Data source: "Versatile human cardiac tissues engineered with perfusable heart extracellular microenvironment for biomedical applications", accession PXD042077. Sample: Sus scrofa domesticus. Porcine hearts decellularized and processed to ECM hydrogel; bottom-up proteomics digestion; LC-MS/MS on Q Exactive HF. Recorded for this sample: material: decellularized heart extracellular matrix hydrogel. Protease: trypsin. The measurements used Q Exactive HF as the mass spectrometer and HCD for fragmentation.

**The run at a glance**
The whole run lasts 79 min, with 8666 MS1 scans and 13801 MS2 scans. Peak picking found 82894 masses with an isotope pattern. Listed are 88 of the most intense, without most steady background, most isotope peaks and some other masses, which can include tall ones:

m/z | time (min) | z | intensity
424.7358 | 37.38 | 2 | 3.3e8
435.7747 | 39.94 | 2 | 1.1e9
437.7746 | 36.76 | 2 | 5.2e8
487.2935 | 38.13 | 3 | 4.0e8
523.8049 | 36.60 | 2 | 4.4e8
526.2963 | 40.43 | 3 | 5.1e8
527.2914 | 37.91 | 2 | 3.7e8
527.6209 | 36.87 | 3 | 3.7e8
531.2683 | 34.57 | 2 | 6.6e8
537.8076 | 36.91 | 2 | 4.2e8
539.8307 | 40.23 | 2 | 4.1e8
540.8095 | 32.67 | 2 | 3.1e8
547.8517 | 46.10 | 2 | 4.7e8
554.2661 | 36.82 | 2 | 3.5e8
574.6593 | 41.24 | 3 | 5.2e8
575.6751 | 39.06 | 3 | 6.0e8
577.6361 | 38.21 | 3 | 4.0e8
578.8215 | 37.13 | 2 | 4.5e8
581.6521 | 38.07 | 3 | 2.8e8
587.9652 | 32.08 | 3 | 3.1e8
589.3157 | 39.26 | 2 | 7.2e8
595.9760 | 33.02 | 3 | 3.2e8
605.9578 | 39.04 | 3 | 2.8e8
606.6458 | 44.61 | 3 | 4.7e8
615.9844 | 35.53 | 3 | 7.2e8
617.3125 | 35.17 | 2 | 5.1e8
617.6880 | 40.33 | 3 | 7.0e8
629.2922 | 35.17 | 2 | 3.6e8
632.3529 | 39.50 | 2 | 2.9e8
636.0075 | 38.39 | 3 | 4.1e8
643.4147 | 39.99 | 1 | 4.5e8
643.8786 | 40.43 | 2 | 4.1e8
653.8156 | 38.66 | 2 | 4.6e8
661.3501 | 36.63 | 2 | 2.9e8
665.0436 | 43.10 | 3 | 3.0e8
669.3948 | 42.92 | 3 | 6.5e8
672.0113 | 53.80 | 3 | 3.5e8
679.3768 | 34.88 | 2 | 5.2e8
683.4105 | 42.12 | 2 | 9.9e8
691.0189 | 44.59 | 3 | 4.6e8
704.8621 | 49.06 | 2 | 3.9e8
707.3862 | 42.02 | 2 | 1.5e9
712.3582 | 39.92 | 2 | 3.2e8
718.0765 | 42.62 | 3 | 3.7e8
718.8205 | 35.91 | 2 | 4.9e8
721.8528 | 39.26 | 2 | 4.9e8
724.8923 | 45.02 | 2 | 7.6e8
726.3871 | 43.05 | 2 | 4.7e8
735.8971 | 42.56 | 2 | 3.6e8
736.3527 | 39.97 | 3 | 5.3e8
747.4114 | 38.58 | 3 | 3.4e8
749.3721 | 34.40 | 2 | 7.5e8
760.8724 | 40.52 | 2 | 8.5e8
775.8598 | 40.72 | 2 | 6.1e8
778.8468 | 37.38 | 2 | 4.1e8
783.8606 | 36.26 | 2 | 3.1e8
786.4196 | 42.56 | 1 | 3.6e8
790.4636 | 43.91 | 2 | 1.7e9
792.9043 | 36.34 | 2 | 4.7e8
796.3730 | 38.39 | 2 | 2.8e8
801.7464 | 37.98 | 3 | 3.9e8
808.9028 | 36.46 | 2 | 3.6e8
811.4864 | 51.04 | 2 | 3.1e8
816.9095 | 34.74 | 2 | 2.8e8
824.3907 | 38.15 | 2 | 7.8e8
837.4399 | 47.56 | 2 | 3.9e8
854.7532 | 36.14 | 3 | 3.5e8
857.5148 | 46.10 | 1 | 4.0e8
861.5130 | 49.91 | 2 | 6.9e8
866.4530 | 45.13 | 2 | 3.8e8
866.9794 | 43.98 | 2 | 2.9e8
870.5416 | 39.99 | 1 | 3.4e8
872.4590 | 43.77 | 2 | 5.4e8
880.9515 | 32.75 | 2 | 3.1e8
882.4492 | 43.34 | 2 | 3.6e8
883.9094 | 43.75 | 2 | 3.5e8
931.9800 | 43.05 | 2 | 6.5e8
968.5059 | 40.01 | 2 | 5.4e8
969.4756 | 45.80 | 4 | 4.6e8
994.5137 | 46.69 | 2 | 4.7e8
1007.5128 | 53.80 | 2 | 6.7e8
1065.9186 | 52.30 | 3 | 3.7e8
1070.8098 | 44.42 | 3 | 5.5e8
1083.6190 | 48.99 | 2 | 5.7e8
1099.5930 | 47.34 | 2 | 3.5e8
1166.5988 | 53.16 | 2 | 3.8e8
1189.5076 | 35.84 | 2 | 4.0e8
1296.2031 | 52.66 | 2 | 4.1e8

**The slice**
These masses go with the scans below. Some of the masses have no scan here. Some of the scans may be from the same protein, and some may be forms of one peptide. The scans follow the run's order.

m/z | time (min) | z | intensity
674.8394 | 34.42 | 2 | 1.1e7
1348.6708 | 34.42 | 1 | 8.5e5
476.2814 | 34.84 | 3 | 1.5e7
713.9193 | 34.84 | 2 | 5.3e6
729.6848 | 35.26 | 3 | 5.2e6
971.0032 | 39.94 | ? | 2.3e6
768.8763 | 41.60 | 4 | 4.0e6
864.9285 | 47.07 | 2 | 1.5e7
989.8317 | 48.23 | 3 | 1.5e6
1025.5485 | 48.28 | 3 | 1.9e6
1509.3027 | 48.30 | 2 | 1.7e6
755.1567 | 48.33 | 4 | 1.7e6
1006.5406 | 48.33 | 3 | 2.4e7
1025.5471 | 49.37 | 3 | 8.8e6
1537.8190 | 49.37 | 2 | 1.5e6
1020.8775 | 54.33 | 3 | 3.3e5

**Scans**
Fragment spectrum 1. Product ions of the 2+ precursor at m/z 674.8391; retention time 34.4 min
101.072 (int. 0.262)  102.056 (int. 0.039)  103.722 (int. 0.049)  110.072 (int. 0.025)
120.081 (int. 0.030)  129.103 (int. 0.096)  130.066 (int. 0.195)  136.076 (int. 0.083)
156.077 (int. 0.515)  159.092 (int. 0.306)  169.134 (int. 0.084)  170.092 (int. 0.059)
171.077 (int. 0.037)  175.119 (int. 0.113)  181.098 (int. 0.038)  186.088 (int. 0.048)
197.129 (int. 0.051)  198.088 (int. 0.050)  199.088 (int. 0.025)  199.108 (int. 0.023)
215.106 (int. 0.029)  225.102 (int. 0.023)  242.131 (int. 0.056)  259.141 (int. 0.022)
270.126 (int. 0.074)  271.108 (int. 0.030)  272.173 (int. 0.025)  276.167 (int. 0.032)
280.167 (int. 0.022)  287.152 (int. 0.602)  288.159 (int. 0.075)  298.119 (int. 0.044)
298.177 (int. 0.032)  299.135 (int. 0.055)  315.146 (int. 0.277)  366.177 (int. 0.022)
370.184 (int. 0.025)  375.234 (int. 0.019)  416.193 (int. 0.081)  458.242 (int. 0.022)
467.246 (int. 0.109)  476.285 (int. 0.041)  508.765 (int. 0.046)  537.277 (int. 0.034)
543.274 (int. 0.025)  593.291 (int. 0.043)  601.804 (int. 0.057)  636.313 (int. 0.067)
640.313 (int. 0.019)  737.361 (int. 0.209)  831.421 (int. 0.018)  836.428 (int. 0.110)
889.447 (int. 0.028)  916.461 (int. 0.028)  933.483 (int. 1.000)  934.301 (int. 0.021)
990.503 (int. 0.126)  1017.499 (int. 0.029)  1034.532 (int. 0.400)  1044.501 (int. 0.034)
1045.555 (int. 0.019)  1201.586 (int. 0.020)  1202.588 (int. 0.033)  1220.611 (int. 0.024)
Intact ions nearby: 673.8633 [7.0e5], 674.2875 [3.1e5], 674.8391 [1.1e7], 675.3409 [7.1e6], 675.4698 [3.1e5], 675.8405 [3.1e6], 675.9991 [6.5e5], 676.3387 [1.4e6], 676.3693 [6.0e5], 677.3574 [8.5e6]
Explained peaks: y1 (175.119); y2 (276.167); y3 (375.234); y4 (476.285); y5 (636.313); y6 (737.361); y7 (836.428); y8 (933.483); y8++ (467.246); y9 (1034.532); y10 (1220.611); b2 (315.146); b3 (416.193); y2-NH3 (259.141); y8-NH3 (916.461); y8-H2O++ (458.242); y9-NH3 (1017.499); y9-H2O++ (508.765); y10-H2O++ (601.804); a1 (101.072); a2 (287.152); PV-CO internal (169.134); TP-H2O internal (181.098); PV internal (197.129); TP internal (199.108); TPV-H2O internal (280.167); TPV internal (298.177); imm(W) (159.092)
First choice: [Carbamidomethyl]-AWTPVTC[Carbamidomethyl]TVTR (fairly confident, 85%)

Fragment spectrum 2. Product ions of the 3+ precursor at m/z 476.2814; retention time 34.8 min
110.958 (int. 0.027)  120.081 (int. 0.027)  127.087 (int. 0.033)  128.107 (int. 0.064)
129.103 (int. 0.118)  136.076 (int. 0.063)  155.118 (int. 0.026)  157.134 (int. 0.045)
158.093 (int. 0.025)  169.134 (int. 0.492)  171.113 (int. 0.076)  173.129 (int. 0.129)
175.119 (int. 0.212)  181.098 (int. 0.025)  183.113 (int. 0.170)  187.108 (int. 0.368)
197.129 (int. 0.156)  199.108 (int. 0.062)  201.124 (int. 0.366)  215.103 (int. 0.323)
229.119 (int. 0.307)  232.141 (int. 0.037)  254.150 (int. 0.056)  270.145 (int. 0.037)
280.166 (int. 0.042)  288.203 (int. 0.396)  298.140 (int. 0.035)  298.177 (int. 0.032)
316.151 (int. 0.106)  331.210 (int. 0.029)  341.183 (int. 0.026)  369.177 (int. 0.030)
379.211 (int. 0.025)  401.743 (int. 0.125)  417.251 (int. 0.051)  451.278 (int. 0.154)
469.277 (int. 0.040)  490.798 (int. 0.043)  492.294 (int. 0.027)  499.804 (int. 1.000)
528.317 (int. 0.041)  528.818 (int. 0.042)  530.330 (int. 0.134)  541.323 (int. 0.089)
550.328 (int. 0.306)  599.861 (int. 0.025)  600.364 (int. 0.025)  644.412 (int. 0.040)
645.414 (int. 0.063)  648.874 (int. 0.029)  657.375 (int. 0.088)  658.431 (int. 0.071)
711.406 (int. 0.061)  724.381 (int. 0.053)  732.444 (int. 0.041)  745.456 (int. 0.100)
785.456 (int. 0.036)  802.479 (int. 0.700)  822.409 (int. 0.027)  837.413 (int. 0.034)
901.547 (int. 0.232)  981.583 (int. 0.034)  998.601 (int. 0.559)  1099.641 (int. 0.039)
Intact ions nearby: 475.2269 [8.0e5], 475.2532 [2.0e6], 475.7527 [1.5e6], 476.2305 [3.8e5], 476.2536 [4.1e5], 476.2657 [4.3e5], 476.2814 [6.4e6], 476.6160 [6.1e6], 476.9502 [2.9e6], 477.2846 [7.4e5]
Explained peaks: y1 (175.119); y2 (288.203); y4 (530.330); y5 (658.431); y6 (745.456); y7 (802.479); y7++ (401.743); y8 (901.547); y8++ (451.278); y9 (998.601); y9++ (499.804); y10 (1099.641); y10++ (550.328); y11++ (599.861); y12++ (657.375); b2 (229.119); y1-NH3 (158.093); y7-NH3 (785.456); y9-NH3 (981.583); y9-H2O++ (490.798); y10-H2O++ (541.323); a2 (201.124); PV-CO internal (169.134); TP-CO internal (171.113); TP-H2O internal (181.098); DV-CO internal (187.108); PV internal (197.129); TP internal (199.108); DV internal (215.103); PVG internal (254.150); VTP-H2O internal (280.166); DVT-H2O internal (298.140); VTP internal (298.177); DVT internal (316.151); PVGS internal (341.183); PVGSK internal (469.277); y11++ isotope (600.364)
First choice: IDVTPVGSKLEIR (confident, 99%)

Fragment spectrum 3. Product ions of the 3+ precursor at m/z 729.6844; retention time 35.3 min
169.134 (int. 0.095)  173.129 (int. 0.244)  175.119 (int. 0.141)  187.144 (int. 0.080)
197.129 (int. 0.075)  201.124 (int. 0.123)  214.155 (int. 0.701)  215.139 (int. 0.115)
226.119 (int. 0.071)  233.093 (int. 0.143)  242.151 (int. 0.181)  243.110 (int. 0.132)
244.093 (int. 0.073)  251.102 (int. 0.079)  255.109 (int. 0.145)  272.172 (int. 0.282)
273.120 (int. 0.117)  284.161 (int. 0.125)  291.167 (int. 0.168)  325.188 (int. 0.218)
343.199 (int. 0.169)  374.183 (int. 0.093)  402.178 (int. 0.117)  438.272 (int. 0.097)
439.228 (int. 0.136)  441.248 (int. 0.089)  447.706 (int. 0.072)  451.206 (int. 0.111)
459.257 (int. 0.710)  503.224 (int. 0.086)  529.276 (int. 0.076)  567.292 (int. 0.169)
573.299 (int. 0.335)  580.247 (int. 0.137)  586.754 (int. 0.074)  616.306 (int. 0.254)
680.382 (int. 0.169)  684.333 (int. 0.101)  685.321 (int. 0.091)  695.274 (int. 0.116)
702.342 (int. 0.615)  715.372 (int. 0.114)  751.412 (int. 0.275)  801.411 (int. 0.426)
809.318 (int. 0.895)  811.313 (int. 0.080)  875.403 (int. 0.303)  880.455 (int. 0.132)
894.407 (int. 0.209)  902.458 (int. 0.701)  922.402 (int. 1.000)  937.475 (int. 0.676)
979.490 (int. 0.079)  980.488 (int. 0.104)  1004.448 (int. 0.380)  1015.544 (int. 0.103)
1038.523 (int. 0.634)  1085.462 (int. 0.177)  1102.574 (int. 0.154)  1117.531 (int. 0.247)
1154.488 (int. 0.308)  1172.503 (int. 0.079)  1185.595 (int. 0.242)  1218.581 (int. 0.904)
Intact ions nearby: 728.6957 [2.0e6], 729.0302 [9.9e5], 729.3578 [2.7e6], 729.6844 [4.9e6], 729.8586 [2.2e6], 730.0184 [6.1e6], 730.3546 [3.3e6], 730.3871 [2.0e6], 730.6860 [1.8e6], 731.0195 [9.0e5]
Explained peaks: y3 (291.167); y5 (459.257); y6 (573.299); y7 (702.342); y8 (801.411); y9 (902.458); y10 (1015.544); y11 (1102.574); b2 (243.110); b4 (451.206); b5 (580.247); b6 (695.274); b8 (809.318); b9 (922.402); b10 (1085.462); b11 (1172.503); b11++ (586.754); y5-H2O (441.248); y7-H2O (684.333); y7-NH3 (685.321); b11-H2O (1154.488); a9 (894.407); SL-CO internal (173.129); LT-CO internal (187.144); LT-H2O internal (197.129); SL internal (201.124); LT internal (215.139); PAG internal (226.119); YS-H2O internal (233.093); EN internal (244.093); YS internal (251.102)
First choice: [Carbamidomethyl]-NAAHEDGGIYSLTVENPAGSK (tentative, 50%); NAAH[Carbamidomethyl]EDGGIYSLTVENPAGSK (doubtful, 10%)

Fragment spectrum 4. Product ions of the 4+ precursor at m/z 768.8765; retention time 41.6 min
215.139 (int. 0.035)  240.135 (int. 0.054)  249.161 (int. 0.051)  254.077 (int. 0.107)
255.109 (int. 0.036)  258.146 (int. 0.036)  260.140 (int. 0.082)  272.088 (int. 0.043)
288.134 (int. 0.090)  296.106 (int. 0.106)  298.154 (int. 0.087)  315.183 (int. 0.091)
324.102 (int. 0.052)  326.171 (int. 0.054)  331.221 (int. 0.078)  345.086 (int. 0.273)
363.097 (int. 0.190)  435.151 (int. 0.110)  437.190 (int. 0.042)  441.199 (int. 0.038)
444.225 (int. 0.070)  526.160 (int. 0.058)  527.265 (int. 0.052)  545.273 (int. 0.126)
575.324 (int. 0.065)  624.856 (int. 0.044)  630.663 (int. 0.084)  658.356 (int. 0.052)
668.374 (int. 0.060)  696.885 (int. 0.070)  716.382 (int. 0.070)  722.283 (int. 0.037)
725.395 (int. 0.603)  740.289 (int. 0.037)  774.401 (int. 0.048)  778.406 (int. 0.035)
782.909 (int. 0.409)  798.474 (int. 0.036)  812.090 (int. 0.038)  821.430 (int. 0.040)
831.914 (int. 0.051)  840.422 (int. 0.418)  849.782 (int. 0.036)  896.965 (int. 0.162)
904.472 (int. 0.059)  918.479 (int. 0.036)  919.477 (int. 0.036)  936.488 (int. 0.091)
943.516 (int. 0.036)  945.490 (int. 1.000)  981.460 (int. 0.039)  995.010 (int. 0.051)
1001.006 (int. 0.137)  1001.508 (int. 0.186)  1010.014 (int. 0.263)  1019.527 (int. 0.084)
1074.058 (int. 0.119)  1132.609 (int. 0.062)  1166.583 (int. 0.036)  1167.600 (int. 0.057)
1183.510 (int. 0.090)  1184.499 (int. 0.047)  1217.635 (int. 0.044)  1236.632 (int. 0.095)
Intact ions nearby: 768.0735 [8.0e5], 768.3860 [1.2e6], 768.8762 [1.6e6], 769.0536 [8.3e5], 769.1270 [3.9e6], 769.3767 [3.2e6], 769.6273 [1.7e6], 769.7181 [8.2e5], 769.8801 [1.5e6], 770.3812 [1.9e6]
Explained peaks: y2 (331.221); y9++ (575.324); y10++ (624.856); y11++ (668.374); y12++ (696.885); y13++ (725.395); y14++ (782.909); y15++ (840.422); y16++ (896.965); y17++ (945.490); y17+++ (630.663); y18++ (1010.014); y19++ (1074.058); y19+++ (716.382); y20+++ (778.406); y21++ (1217.635); y21+++ (812.090); y22+++ (849.782); b3 (363.097); b4 (526.160); b6 (740.289); b9 (1183.510); y7-NH3 (918.479); y8-NH3 (1019.527); y9-NH3 (1132.609); y14-NH3++ (774.401); y15-NH3++ (831.914); y17-H2O++ (936.488); y18-H2O++ (1001.006); y18-NH3++ (1001.508); b3-H2O (345.086); b6-H2O (722.283); LT internal (215.139); KE-H2O internal (240.135); KE internal (258.146); TW-CO internal (260.140); TW internal (288.134); C[Carbamidomethyl]Y-CO internal (296.106); WK internal (315.183); C[Carbamidomethyl]Y internal (324.102); PLD internal (326.171); PLDD internal (441.199); WKE internal (444.225); TWKE internal (545.273); y7-NH3 isotope (919.477)
First choice: DSC[Carbamidomethyl]YLTWKEPLDDGGSVITNYVVERR (confident, 99%)

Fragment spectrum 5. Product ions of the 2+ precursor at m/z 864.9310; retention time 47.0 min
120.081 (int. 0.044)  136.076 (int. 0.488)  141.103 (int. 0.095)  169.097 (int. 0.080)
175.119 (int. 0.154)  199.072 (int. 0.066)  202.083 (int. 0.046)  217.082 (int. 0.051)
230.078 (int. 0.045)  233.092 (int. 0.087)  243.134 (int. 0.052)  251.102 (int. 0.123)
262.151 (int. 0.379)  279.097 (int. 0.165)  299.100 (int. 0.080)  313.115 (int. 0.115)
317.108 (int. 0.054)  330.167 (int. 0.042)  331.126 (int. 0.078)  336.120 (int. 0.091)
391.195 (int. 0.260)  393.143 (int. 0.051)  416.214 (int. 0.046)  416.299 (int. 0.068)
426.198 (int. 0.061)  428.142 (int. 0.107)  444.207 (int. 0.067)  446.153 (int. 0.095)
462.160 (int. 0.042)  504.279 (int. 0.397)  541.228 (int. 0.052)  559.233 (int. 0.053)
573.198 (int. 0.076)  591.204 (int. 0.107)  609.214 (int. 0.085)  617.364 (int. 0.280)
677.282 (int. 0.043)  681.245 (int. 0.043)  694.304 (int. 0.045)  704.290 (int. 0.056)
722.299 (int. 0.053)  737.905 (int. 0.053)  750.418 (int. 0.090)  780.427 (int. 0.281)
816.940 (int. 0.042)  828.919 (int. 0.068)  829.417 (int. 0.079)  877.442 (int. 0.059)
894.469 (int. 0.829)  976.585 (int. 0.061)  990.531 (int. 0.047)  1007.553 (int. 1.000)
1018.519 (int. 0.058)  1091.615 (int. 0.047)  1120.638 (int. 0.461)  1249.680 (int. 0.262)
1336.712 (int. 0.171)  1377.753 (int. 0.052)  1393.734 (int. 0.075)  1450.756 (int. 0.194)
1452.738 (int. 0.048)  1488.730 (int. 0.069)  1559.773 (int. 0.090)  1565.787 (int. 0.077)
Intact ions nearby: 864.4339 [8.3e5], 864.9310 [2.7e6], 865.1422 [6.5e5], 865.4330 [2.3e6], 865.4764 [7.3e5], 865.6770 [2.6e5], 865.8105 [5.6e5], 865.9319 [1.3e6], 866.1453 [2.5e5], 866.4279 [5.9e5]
Explained peaks: y1 (175.119); y2 (262.151); y3 (391.195); y4 (504.279); y5 (617.364); y6 (780.427); y7 (894.469); y8 (1007.553); y9 (1120.638); y10 (1249.680); y11 (1336.712); y12 (1393.734); y13 (1450.756); y14 (1565.787); b2 (279.097); b3 (336.120); b4 (393.143); b6 (609.214); b7 (722.299); y7-NH3 (877.442); y8-NH3 (990.531); b5-H2O (462.160); b6-H2O (591.204); b7-H2O (704.290); a2 (251.102); a7 (694.304); SE-H2O internal (199.072); GGS internal (202.083); SE internal (217.082); DGG internal (230.078); EI internal (243.134); DGGS internal (317.108); SEI internal (330.167); GGSE internal (331.126); imm(Y) (136.076)
First choice: YDGGSEIINYILESR (confident, 99%)

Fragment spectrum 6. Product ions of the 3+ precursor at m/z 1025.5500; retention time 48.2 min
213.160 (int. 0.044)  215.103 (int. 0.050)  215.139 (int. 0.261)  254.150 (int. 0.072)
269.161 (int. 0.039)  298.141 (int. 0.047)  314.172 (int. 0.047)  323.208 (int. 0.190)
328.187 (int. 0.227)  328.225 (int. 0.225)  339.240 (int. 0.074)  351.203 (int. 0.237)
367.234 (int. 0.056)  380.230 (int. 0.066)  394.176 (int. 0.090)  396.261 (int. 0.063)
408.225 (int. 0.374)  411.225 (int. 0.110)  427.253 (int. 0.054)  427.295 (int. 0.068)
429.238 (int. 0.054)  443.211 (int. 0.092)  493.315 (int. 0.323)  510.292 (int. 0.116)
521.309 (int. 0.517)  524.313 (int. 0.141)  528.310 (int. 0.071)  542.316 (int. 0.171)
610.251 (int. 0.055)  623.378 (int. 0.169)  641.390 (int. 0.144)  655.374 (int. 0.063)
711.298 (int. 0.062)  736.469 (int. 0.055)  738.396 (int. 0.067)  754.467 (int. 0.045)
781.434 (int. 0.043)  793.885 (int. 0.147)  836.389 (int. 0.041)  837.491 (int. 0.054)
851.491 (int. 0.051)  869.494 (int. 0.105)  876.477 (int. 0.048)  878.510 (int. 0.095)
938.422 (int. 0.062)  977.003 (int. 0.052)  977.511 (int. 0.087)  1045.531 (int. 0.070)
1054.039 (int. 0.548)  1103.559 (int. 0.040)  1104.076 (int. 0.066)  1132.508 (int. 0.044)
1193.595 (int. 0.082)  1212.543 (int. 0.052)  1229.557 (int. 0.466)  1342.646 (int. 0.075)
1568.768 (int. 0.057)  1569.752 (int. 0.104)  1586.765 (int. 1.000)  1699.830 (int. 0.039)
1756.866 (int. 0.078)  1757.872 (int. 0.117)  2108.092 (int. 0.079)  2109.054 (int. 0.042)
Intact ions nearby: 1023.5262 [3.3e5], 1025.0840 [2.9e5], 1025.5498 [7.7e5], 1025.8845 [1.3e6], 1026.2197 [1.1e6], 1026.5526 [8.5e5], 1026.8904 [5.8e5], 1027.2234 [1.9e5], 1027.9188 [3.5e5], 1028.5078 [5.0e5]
Explained peaks: y3 (394.176); y5 (610.251); y6 (711.298); y8 (938.422); y9 (1132.508); y10 (1229.557); y11 (1342.646); y13 (1586.765); y13++ (793.885); y14 (1699.830); y15 (1756.866); y17++ (977.003); y19++ (1054.039); y20++ (1103.559); b2 (215.139); b3 (328.225); b4 (427.295); b5 (542.316); b6 (641.390); b7 (754.467); b8 (869.494); y10-NH3 (1212.543); y13-H2O (1568.768); y13-NH3 (1569.752); y19-NH3++ (1045.531); b5-H2O (524.313); b6-H2O (623.378); b7-H2O (736.469); b8-H2O (851.491); IV internal (213.160); VD internal (215.103); VPG internal (254.150); VDV internal (314.172); IVD internal (328.187); VPGP internal (351.203); PVGI internal (367.234); PGPVG internal (408.225); IVDV internal (427.253); DVLD internal (443.211); PGPVGI internal (521.309); y17++ isotope (977.511); y15 isotope (1757.872)
First choice: TIIVDVLDVPGPVGIPFLPH[Carbamidomethyl]NLTTDSC[Carbamidomethyl]K (fairly confident, 90%)

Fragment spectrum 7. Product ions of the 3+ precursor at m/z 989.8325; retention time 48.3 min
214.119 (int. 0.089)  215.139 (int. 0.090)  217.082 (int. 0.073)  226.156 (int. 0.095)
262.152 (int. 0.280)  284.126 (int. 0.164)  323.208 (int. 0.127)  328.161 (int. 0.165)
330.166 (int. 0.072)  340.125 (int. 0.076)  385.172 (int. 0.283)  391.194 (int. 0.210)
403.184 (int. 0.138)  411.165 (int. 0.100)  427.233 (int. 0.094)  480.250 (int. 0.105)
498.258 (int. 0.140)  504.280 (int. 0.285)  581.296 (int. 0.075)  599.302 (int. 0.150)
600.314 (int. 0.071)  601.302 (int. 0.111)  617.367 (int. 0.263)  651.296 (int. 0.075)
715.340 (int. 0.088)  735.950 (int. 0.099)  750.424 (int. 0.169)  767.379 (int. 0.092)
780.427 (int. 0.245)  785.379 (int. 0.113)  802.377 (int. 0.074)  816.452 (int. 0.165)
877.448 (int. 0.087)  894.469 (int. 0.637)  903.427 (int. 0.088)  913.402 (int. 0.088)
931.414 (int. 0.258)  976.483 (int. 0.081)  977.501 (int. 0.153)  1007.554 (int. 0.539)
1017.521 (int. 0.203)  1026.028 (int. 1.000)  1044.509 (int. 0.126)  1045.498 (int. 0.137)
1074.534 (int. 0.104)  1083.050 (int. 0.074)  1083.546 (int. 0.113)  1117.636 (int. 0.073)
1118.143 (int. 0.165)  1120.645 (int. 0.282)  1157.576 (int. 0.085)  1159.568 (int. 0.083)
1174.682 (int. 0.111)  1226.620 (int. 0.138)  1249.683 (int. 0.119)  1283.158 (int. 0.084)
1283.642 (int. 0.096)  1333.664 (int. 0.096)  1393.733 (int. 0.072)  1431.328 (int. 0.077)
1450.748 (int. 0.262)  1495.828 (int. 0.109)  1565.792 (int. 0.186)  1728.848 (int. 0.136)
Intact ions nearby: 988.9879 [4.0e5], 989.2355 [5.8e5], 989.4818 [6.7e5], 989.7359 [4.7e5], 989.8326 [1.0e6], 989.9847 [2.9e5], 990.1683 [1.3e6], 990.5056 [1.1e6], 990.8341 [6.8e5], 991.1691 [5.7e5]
Against scan 5, this peptide measures about 1238.63 Da heavier. Shared peaks include that scan's y6, y7, y8, y9, y10, y12, y13 and y14.
Explained peaks: y2 (262.152); y3 (391.194); y4 (504.280); y5 (617.367); y6 (780.427); y7 (894.469); y8 (1007.554); y9 (1120.645); y10 (1249.683); y12 (1393.733); y13 (1450.748); y14 (1565.792); y15 (1728.848); y17++ (977.501); y18++ (1026.028); y19++ (1083.050); y21++ (1226.620); y22++ (1283.158); b4 (403.184); y7-NH3 (877.448); y18-NH3++ (1017.521); y19-NH3++ (1074.534); b3-H2O (284.126); b4-H2O (385.172); b5-H2O (498.258); b6-H2O (599.302); b7-H2O (785.379); TL internal (215.139); SE internal (217.082); PK internal (226.156); PPK internal (323.208); SEI internal (330.166); PPKYD internal (601.302); y19++ isotope (1083.546)
First choice: DSVTLTWNPPKYDGGSEIINYILESR (confident, 99%)

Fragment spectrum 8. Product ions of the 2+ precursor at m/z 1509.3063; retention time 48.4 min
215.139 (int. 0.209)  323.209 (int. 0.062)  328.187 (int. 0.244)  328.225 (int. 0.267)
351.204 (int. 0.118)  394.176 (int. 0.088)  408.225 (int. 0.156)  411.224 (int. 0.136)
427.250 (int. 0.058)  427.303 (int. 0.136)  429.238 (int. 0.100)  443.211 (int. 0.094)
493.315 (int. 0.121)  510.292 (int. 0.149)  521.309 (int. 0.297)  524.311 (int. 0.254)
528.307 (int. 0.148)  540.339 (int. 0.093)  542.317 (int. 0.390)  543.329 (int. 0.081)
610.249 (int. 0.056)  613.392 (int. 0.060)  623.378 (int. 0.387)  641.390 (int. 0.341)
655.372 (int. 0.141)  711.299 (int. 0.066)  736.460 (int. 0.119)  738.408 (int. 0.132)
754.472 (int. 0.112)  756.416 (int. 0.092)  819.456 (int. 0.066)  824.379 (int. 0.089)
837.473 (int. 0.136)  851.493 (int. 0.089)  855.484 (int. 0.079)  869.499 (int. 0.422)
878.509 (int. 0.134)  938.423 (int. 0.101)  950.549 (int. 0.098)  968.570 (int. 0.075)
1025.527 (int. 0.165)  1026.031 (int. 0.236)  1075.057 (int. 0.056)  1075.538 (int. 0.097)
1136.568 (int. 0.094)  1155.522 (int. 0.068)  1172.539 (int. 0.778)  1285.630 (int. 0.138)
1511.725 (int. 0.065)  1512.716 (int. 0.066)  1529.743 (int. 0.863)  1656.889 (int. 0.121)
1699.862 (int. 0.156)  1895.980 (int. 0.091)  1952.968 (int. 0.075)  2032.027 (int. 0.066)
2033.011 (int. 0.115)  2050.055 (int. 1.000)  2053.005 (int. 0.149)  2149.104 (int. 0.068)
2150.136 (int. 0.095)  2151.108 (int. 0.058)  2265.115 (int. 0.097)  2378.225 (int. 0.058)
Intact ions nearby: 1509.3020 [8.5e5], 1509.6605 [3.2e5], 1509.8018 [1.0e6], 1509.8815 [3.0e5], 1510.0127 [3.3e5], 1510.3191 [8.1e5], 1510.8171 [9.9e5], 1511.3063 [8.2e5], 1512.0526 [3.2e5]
Against scan 6, the neutral mass is about 57.03 Da lighter. Recurring here: scan 6's b5, b6, b7, b8, y3, y5, y6 and y8. Moved by the same mass, divided by the ion's charge: scan 6's y10 to 1172.539, y11 to 1285.630, y13 to 1529.743, y15 to 1699.862, y19++ to 1025.527.
Explained peaks: y3 (394.176); y5 (610.249); y6 (711.299); y7 (824.379); y8 (938.423); y10 (1172.539); y11 (1285.630); y13 (1529.743); y15 (1699.862); y17 (1895.980); y18 (1952.968); y19 (2050.055); y19++ (1025.527); y20 (2149.104); y20++ (1075.057); b2 (215.139); b3 (328.225); b5 (542.317); b6 (641.390); b7 (754.472); b8 (869.499); b9 (968.570); y10-NH3 (1155.522); y13-H2O (1511.725); y13-NH3 (1512.716); y19-H2O (2032.027); y19-NH3 (2033.011); b5-H2O (524.311); b6-H2O (623.378); b7-H2O (736.460); b8-H2O (851.493); b9-H2O (950.549); a6 (613.392); IVD internal (328.187); VPGP internal (351.204); PGPVG internal (408.225); DVLD internal (443.211); PGPVGI internal (521.309); y19++ isotope (1026.031)
First choice: TIIVDVLDVPGPVGIPFLPHNLTTDSC[Carbamidomethyl]K (confident, 99%)

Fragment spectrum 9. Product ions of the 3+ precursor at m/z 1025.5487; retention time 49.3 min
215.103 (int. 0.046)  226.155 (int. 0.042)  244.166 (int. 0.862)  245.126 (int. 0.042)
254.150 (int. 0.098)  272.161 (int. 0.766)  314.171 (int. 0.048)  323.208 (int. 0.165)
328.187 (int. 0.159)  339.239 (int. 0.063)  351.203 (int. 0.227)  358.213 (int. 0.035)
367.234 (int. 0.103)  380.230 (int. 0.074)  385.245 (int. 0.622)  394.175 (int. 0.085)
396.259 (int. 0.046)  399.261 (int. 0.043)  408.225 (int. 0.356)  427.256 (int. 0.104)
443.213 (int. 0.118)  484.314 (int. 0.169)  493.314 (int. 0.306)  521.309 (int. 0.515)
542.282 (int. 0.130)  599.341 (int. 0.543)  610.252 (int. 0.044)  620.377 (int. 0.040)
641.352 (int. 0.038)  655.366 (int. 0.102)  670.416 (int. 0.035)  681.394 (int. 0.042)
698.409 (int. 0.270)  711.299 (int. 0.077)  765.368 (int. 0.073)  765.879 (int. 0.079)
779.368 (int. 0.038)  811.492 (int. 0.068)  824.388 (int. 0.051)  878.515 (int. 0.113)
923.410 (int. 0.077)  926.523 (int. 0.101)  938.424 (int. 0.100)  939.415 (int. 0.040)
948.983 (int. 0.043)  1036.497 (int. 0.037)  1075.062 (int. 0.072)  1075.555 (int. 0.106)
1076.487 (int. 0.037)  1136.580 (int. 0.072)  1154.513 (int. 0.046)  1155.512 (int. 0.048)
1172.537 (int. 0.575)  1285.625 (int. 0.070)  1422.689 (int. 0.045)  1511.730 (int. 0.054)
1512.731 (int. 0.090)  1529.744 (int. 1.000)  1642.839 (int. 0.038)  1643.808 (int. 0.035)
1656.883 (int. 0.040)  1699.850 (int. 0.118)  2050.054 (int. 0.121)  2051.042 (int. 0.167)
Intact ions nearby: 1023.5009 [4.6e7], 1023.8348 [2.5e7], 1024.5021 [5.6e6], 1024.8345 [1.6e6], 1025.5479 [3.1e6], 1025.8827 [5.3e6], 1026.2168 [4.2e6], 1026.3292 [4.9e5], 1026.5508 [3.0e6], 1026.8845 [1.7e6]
Same precursor as scan 6. A modification may sit on another residue here, which would move the fragments between the two sites. Shared peaks include that scan's y3, y5, y6 and y8.
Explained peaks: y3 (394.175); y5 (610.252); y6 (711.299); y7 (824.388); y8 (938.424); y10 (1172.537); y11 (1285.625); y13 (1529.744); y13++ (765.368); y14 (1642.839); y15 (1699.850); y19 (2050.054); y20++ (1075.062); b2 (272.161); b3 (385.245); b4 (484.314); b5 (599.341); b6 (698.409); b7 (811.492); b8 (926.523); y10-NH3 (1155.512); y13-H2O (1511.730); y13-NH3 (1512.731); b2-H2O (254.150); b3-H2O (367.234); a2 (244.166); a6 (670.416); VD internal (215.103); VDV internal (314.171); IVD internal (328.187); VPGP internal (351.203); IPF internal (358.213); PGPVG internal (408.225); IVDV internal (427.256); DVLD internal (443.213); PGPVGI internal (521.309); y20++ isotope (1075.555); y19 isotope (2051.042)
First choice: [Carbamidomethyl]-TIIVDVLDVPGPVGIPFLPHNLTTDSC[Carbamidomethyl]K (leaning, 75%)

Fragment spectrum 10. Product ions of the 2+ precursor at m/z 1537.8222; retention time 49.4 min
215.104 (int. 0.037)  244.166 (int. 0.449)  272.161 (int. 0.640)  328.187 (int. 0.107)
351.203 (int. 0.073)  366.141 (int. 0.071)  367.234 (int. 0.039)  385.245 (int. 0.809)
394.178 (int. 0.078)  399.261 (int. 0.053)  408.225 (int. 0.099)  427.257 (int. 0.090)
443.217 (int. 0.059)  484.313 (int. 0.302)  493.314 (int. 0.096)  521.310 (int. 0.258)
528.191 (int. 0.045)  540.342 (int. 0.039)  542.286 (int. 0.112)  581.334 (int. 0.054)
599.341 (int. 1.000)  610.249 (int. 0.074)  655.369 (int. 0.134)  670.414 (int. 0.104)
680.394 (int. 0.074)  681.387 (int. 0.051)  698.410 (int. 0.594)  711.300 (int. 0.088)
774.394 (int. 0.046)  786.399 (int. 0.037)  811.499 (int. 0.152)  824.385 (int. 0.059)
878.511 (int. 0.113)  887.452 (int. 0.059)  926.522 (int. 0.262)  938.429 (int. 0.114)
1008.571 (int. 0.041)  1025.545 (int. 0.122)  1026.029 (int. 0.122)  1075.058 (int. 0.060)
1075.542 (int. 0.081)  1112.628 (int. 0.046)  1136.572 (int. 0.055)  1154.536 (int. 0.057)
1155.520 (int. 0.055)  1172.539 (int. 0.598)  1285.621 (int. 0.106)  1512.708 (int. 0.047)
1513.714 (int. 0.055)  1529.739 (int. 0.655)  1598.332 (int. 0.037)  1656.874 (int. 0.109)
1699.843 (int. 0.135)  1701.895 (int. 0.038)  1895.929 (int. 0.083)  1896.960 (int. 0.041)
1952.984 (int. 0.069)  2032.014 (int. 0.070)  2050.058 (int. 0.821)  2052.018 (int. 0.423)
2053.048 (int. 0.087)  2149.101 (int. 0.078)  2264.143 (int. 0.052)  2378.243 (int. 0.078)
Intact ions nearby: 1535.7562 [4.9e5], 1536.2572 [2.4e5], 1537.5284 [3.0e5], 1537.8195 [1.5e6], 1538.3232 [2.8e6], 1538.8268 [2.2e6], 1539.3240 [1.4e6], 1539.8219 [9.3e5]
Same neutral mass as scan 6, at another charge. A modification may sit on another residue here, which would move the fragments between the two sites. Shared peaks include that scan's y3, y5, y6 and y8.
Explained peaks: y3 (394.178); y5 (610.249); y6 (711.300); y7 (824.385); y8 (938.429); y10 (1172.539); y11 (1285.621); y13 (1529.739); y15 (1699.843); y18 (1952.984); y19 (2050.058); y20 (2149.101); y20++ (1075.058); y21 (2264.143); b2 (272.161); b3 (385.245); b4 (484.313); b5 (599.341); b6 (698.410); b7 (811.499); b8 (926.522); y10-H2O (1154.536); y10-NH3 (1155.520); y13-NH3 (1512.708); y19-H2O (2032.014); b3-H2O (367.234); b5-H2O (581.334); b6-H2O (680.394); a2 (244.166); a6 (670.414); VD internal (215.104); IVD internal (328.187); VPGP internal (351.203); PGPVG internal (408.225); IVDV internal (427.257); DVLD internal (443.217); PGPVGI internal (521.310); y13-NH3 isotope (1513.714)
First choice: [Carbamidomethyl]-TIIVDVLDVPGPVGIPFLPHNLTTDSC[Carbamidomethyl]K (leaning, 75%)

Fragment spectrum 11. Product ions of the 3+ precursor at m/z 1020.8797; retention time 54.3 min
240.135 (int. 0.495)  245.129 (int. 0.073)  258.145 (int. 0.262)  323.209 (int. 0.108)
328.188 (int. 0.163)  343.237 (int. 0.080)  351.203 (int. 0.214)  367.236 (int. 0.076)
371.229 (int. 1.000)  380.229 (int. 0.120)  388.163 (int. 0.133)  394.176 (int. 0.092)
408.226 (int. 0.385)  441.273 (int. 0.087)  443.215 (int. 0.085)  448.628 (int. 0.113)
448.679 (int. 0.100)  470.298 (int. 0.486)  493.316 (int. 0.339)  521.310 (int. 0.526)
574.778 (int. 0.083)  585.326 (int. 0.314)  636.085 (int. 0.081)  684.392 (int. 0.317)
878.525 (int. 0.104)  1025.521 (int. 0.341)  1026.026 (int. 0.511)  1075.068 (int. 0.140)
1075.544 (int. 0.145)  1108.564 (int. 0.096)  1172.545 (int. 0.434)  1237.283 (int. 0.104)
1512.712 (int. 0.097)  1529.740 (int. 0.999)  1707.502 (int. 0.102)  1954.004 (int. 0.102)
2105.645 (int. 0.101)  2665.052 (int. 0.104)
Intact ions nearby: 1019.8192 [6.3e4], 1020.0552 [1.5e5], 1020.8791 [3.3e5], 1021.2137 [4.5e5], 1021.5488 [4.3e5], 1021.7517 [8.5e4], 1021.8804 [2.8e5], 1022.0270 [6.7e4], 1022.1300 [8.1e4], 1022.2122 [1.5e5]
Explained peaks: y3 (394.176); y10 (1172.545); y13 (1529.740); y19++ (1025.521); y20++ (1075.068); b2 (258.145); b3 (371.229); b4 (470.298); b5 (585.326); b6 (684.392); y13-NH3 (1512.712); b2-H2O (240.135); a3 (343.237); PF internal (245.129); IVD internal (328.188); VPGP internal (351.203); PVGI internal (367.236); PGPVG internal (408.226); IIVD internal (441.273); DVLD internal (443.215); PGPVGI internal (521.310); y19++ isotope (1026.026)
First choice: [Carbamyl]-TIIVDVLDVPGPVGIPFLPHNLTTDSC[Carbamidomethyl]K (tentative, 40%)

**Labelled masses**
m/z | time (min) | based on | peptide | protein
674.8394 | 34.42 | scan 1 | [Carbamidomethyl]-AWTPVTC[Carbamidomethyl]TVTR | Titin (A0A8D0P1X1)
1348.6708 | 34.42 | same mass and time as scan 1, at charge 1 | [Carbamidomethyl]-AWTPVTC[Carbamidomethyl]TVTR | Titin (A0A8D0P1X1)
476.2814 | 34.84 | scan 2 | IDVTPVGSKLEIR | Titin (A0A8D0P1X1)
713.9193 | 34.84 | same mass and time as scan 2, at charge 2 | IDVTPVGSKLEIR | Titin (A0A8D0P1X1)
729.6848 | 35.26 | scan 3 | [Carbamidomethyl]-NAAHEDGGIYSLTVENPAGSK (only a guess) | Titin (A0A8D0P1X1), if the peptide is right
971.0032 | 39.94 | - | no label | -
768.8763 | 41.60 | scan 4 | DSC[Carbamidomethyl]YLTWKEPLDDGGSVITNYVVERR | Titin (A0A8D0P1X1)
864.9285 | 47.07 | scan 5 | YDGGSEIINYILESR | Titin (A0A8D0P1X1)
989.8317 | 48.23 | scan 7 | DSVTLTWNPPKYDGGSEIINYILESR | Titin (A0A8D0P1X1)
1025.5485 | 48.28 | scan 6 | TIIVDVLDVPGPVGIPFLPH[Carbamidomethyl]NLTTDSC[Carbamidomethyl]K | Titin (A0A8D0P1X1)
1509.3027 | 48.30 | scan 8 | TIIVDVLDVPGPVGIPFLPHNLTTDSC[Carbamidomethyl]K | Titin (A0A8D0P1X1)
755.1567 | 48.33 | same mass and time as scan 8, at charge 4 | TIIVDVLDVPGPVGIPFLPHNLTTDSC[Carbamidomethyl]K | Titin (A0A8D0P1X1)
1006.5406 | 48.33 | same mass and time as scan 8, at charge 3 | TIIVDVLDVPGPVGIPFLPHNLTTDSC[Carbamidomethyl]K | Titin (A0A8D0P1X1)
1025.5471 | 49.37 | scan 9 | [Carbamidomethyl]-TIIVDVLDVPGPVGIPFLPHNLTTDSC[Carbamidomethyl]K (uncertain) | Titin (A0A8D0P1X1), if the peptide is right
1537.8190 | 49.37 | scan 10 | [Carbamidomethyl]-TIIVDVLDVPGPVGIPFLPHNLTTDSC[Carbamidomethyl]K (uncertain) | Titin (A0A8D0P1X1), if the peptide is right
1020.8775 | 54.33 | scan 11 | [Carbamyl]-TIIVDVLDVPGPVGIPFLPHNLTTDSC[Carbamidomethyl]K (only a guess) | Titin (A0A8D0P1X1), if the peptide is right

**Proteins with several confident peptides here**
- Scans 1, 2, 4, 5, 6, 7 and 8: 6 peptides of Titin (A0A8D0P1X1). These scans cover residues 10215-10242, 10270-10280, 10339-10364, 10873-10885 and 10932-10957 of its 27034 residues. Scans 3, 9, 10 and 11 may belong here too.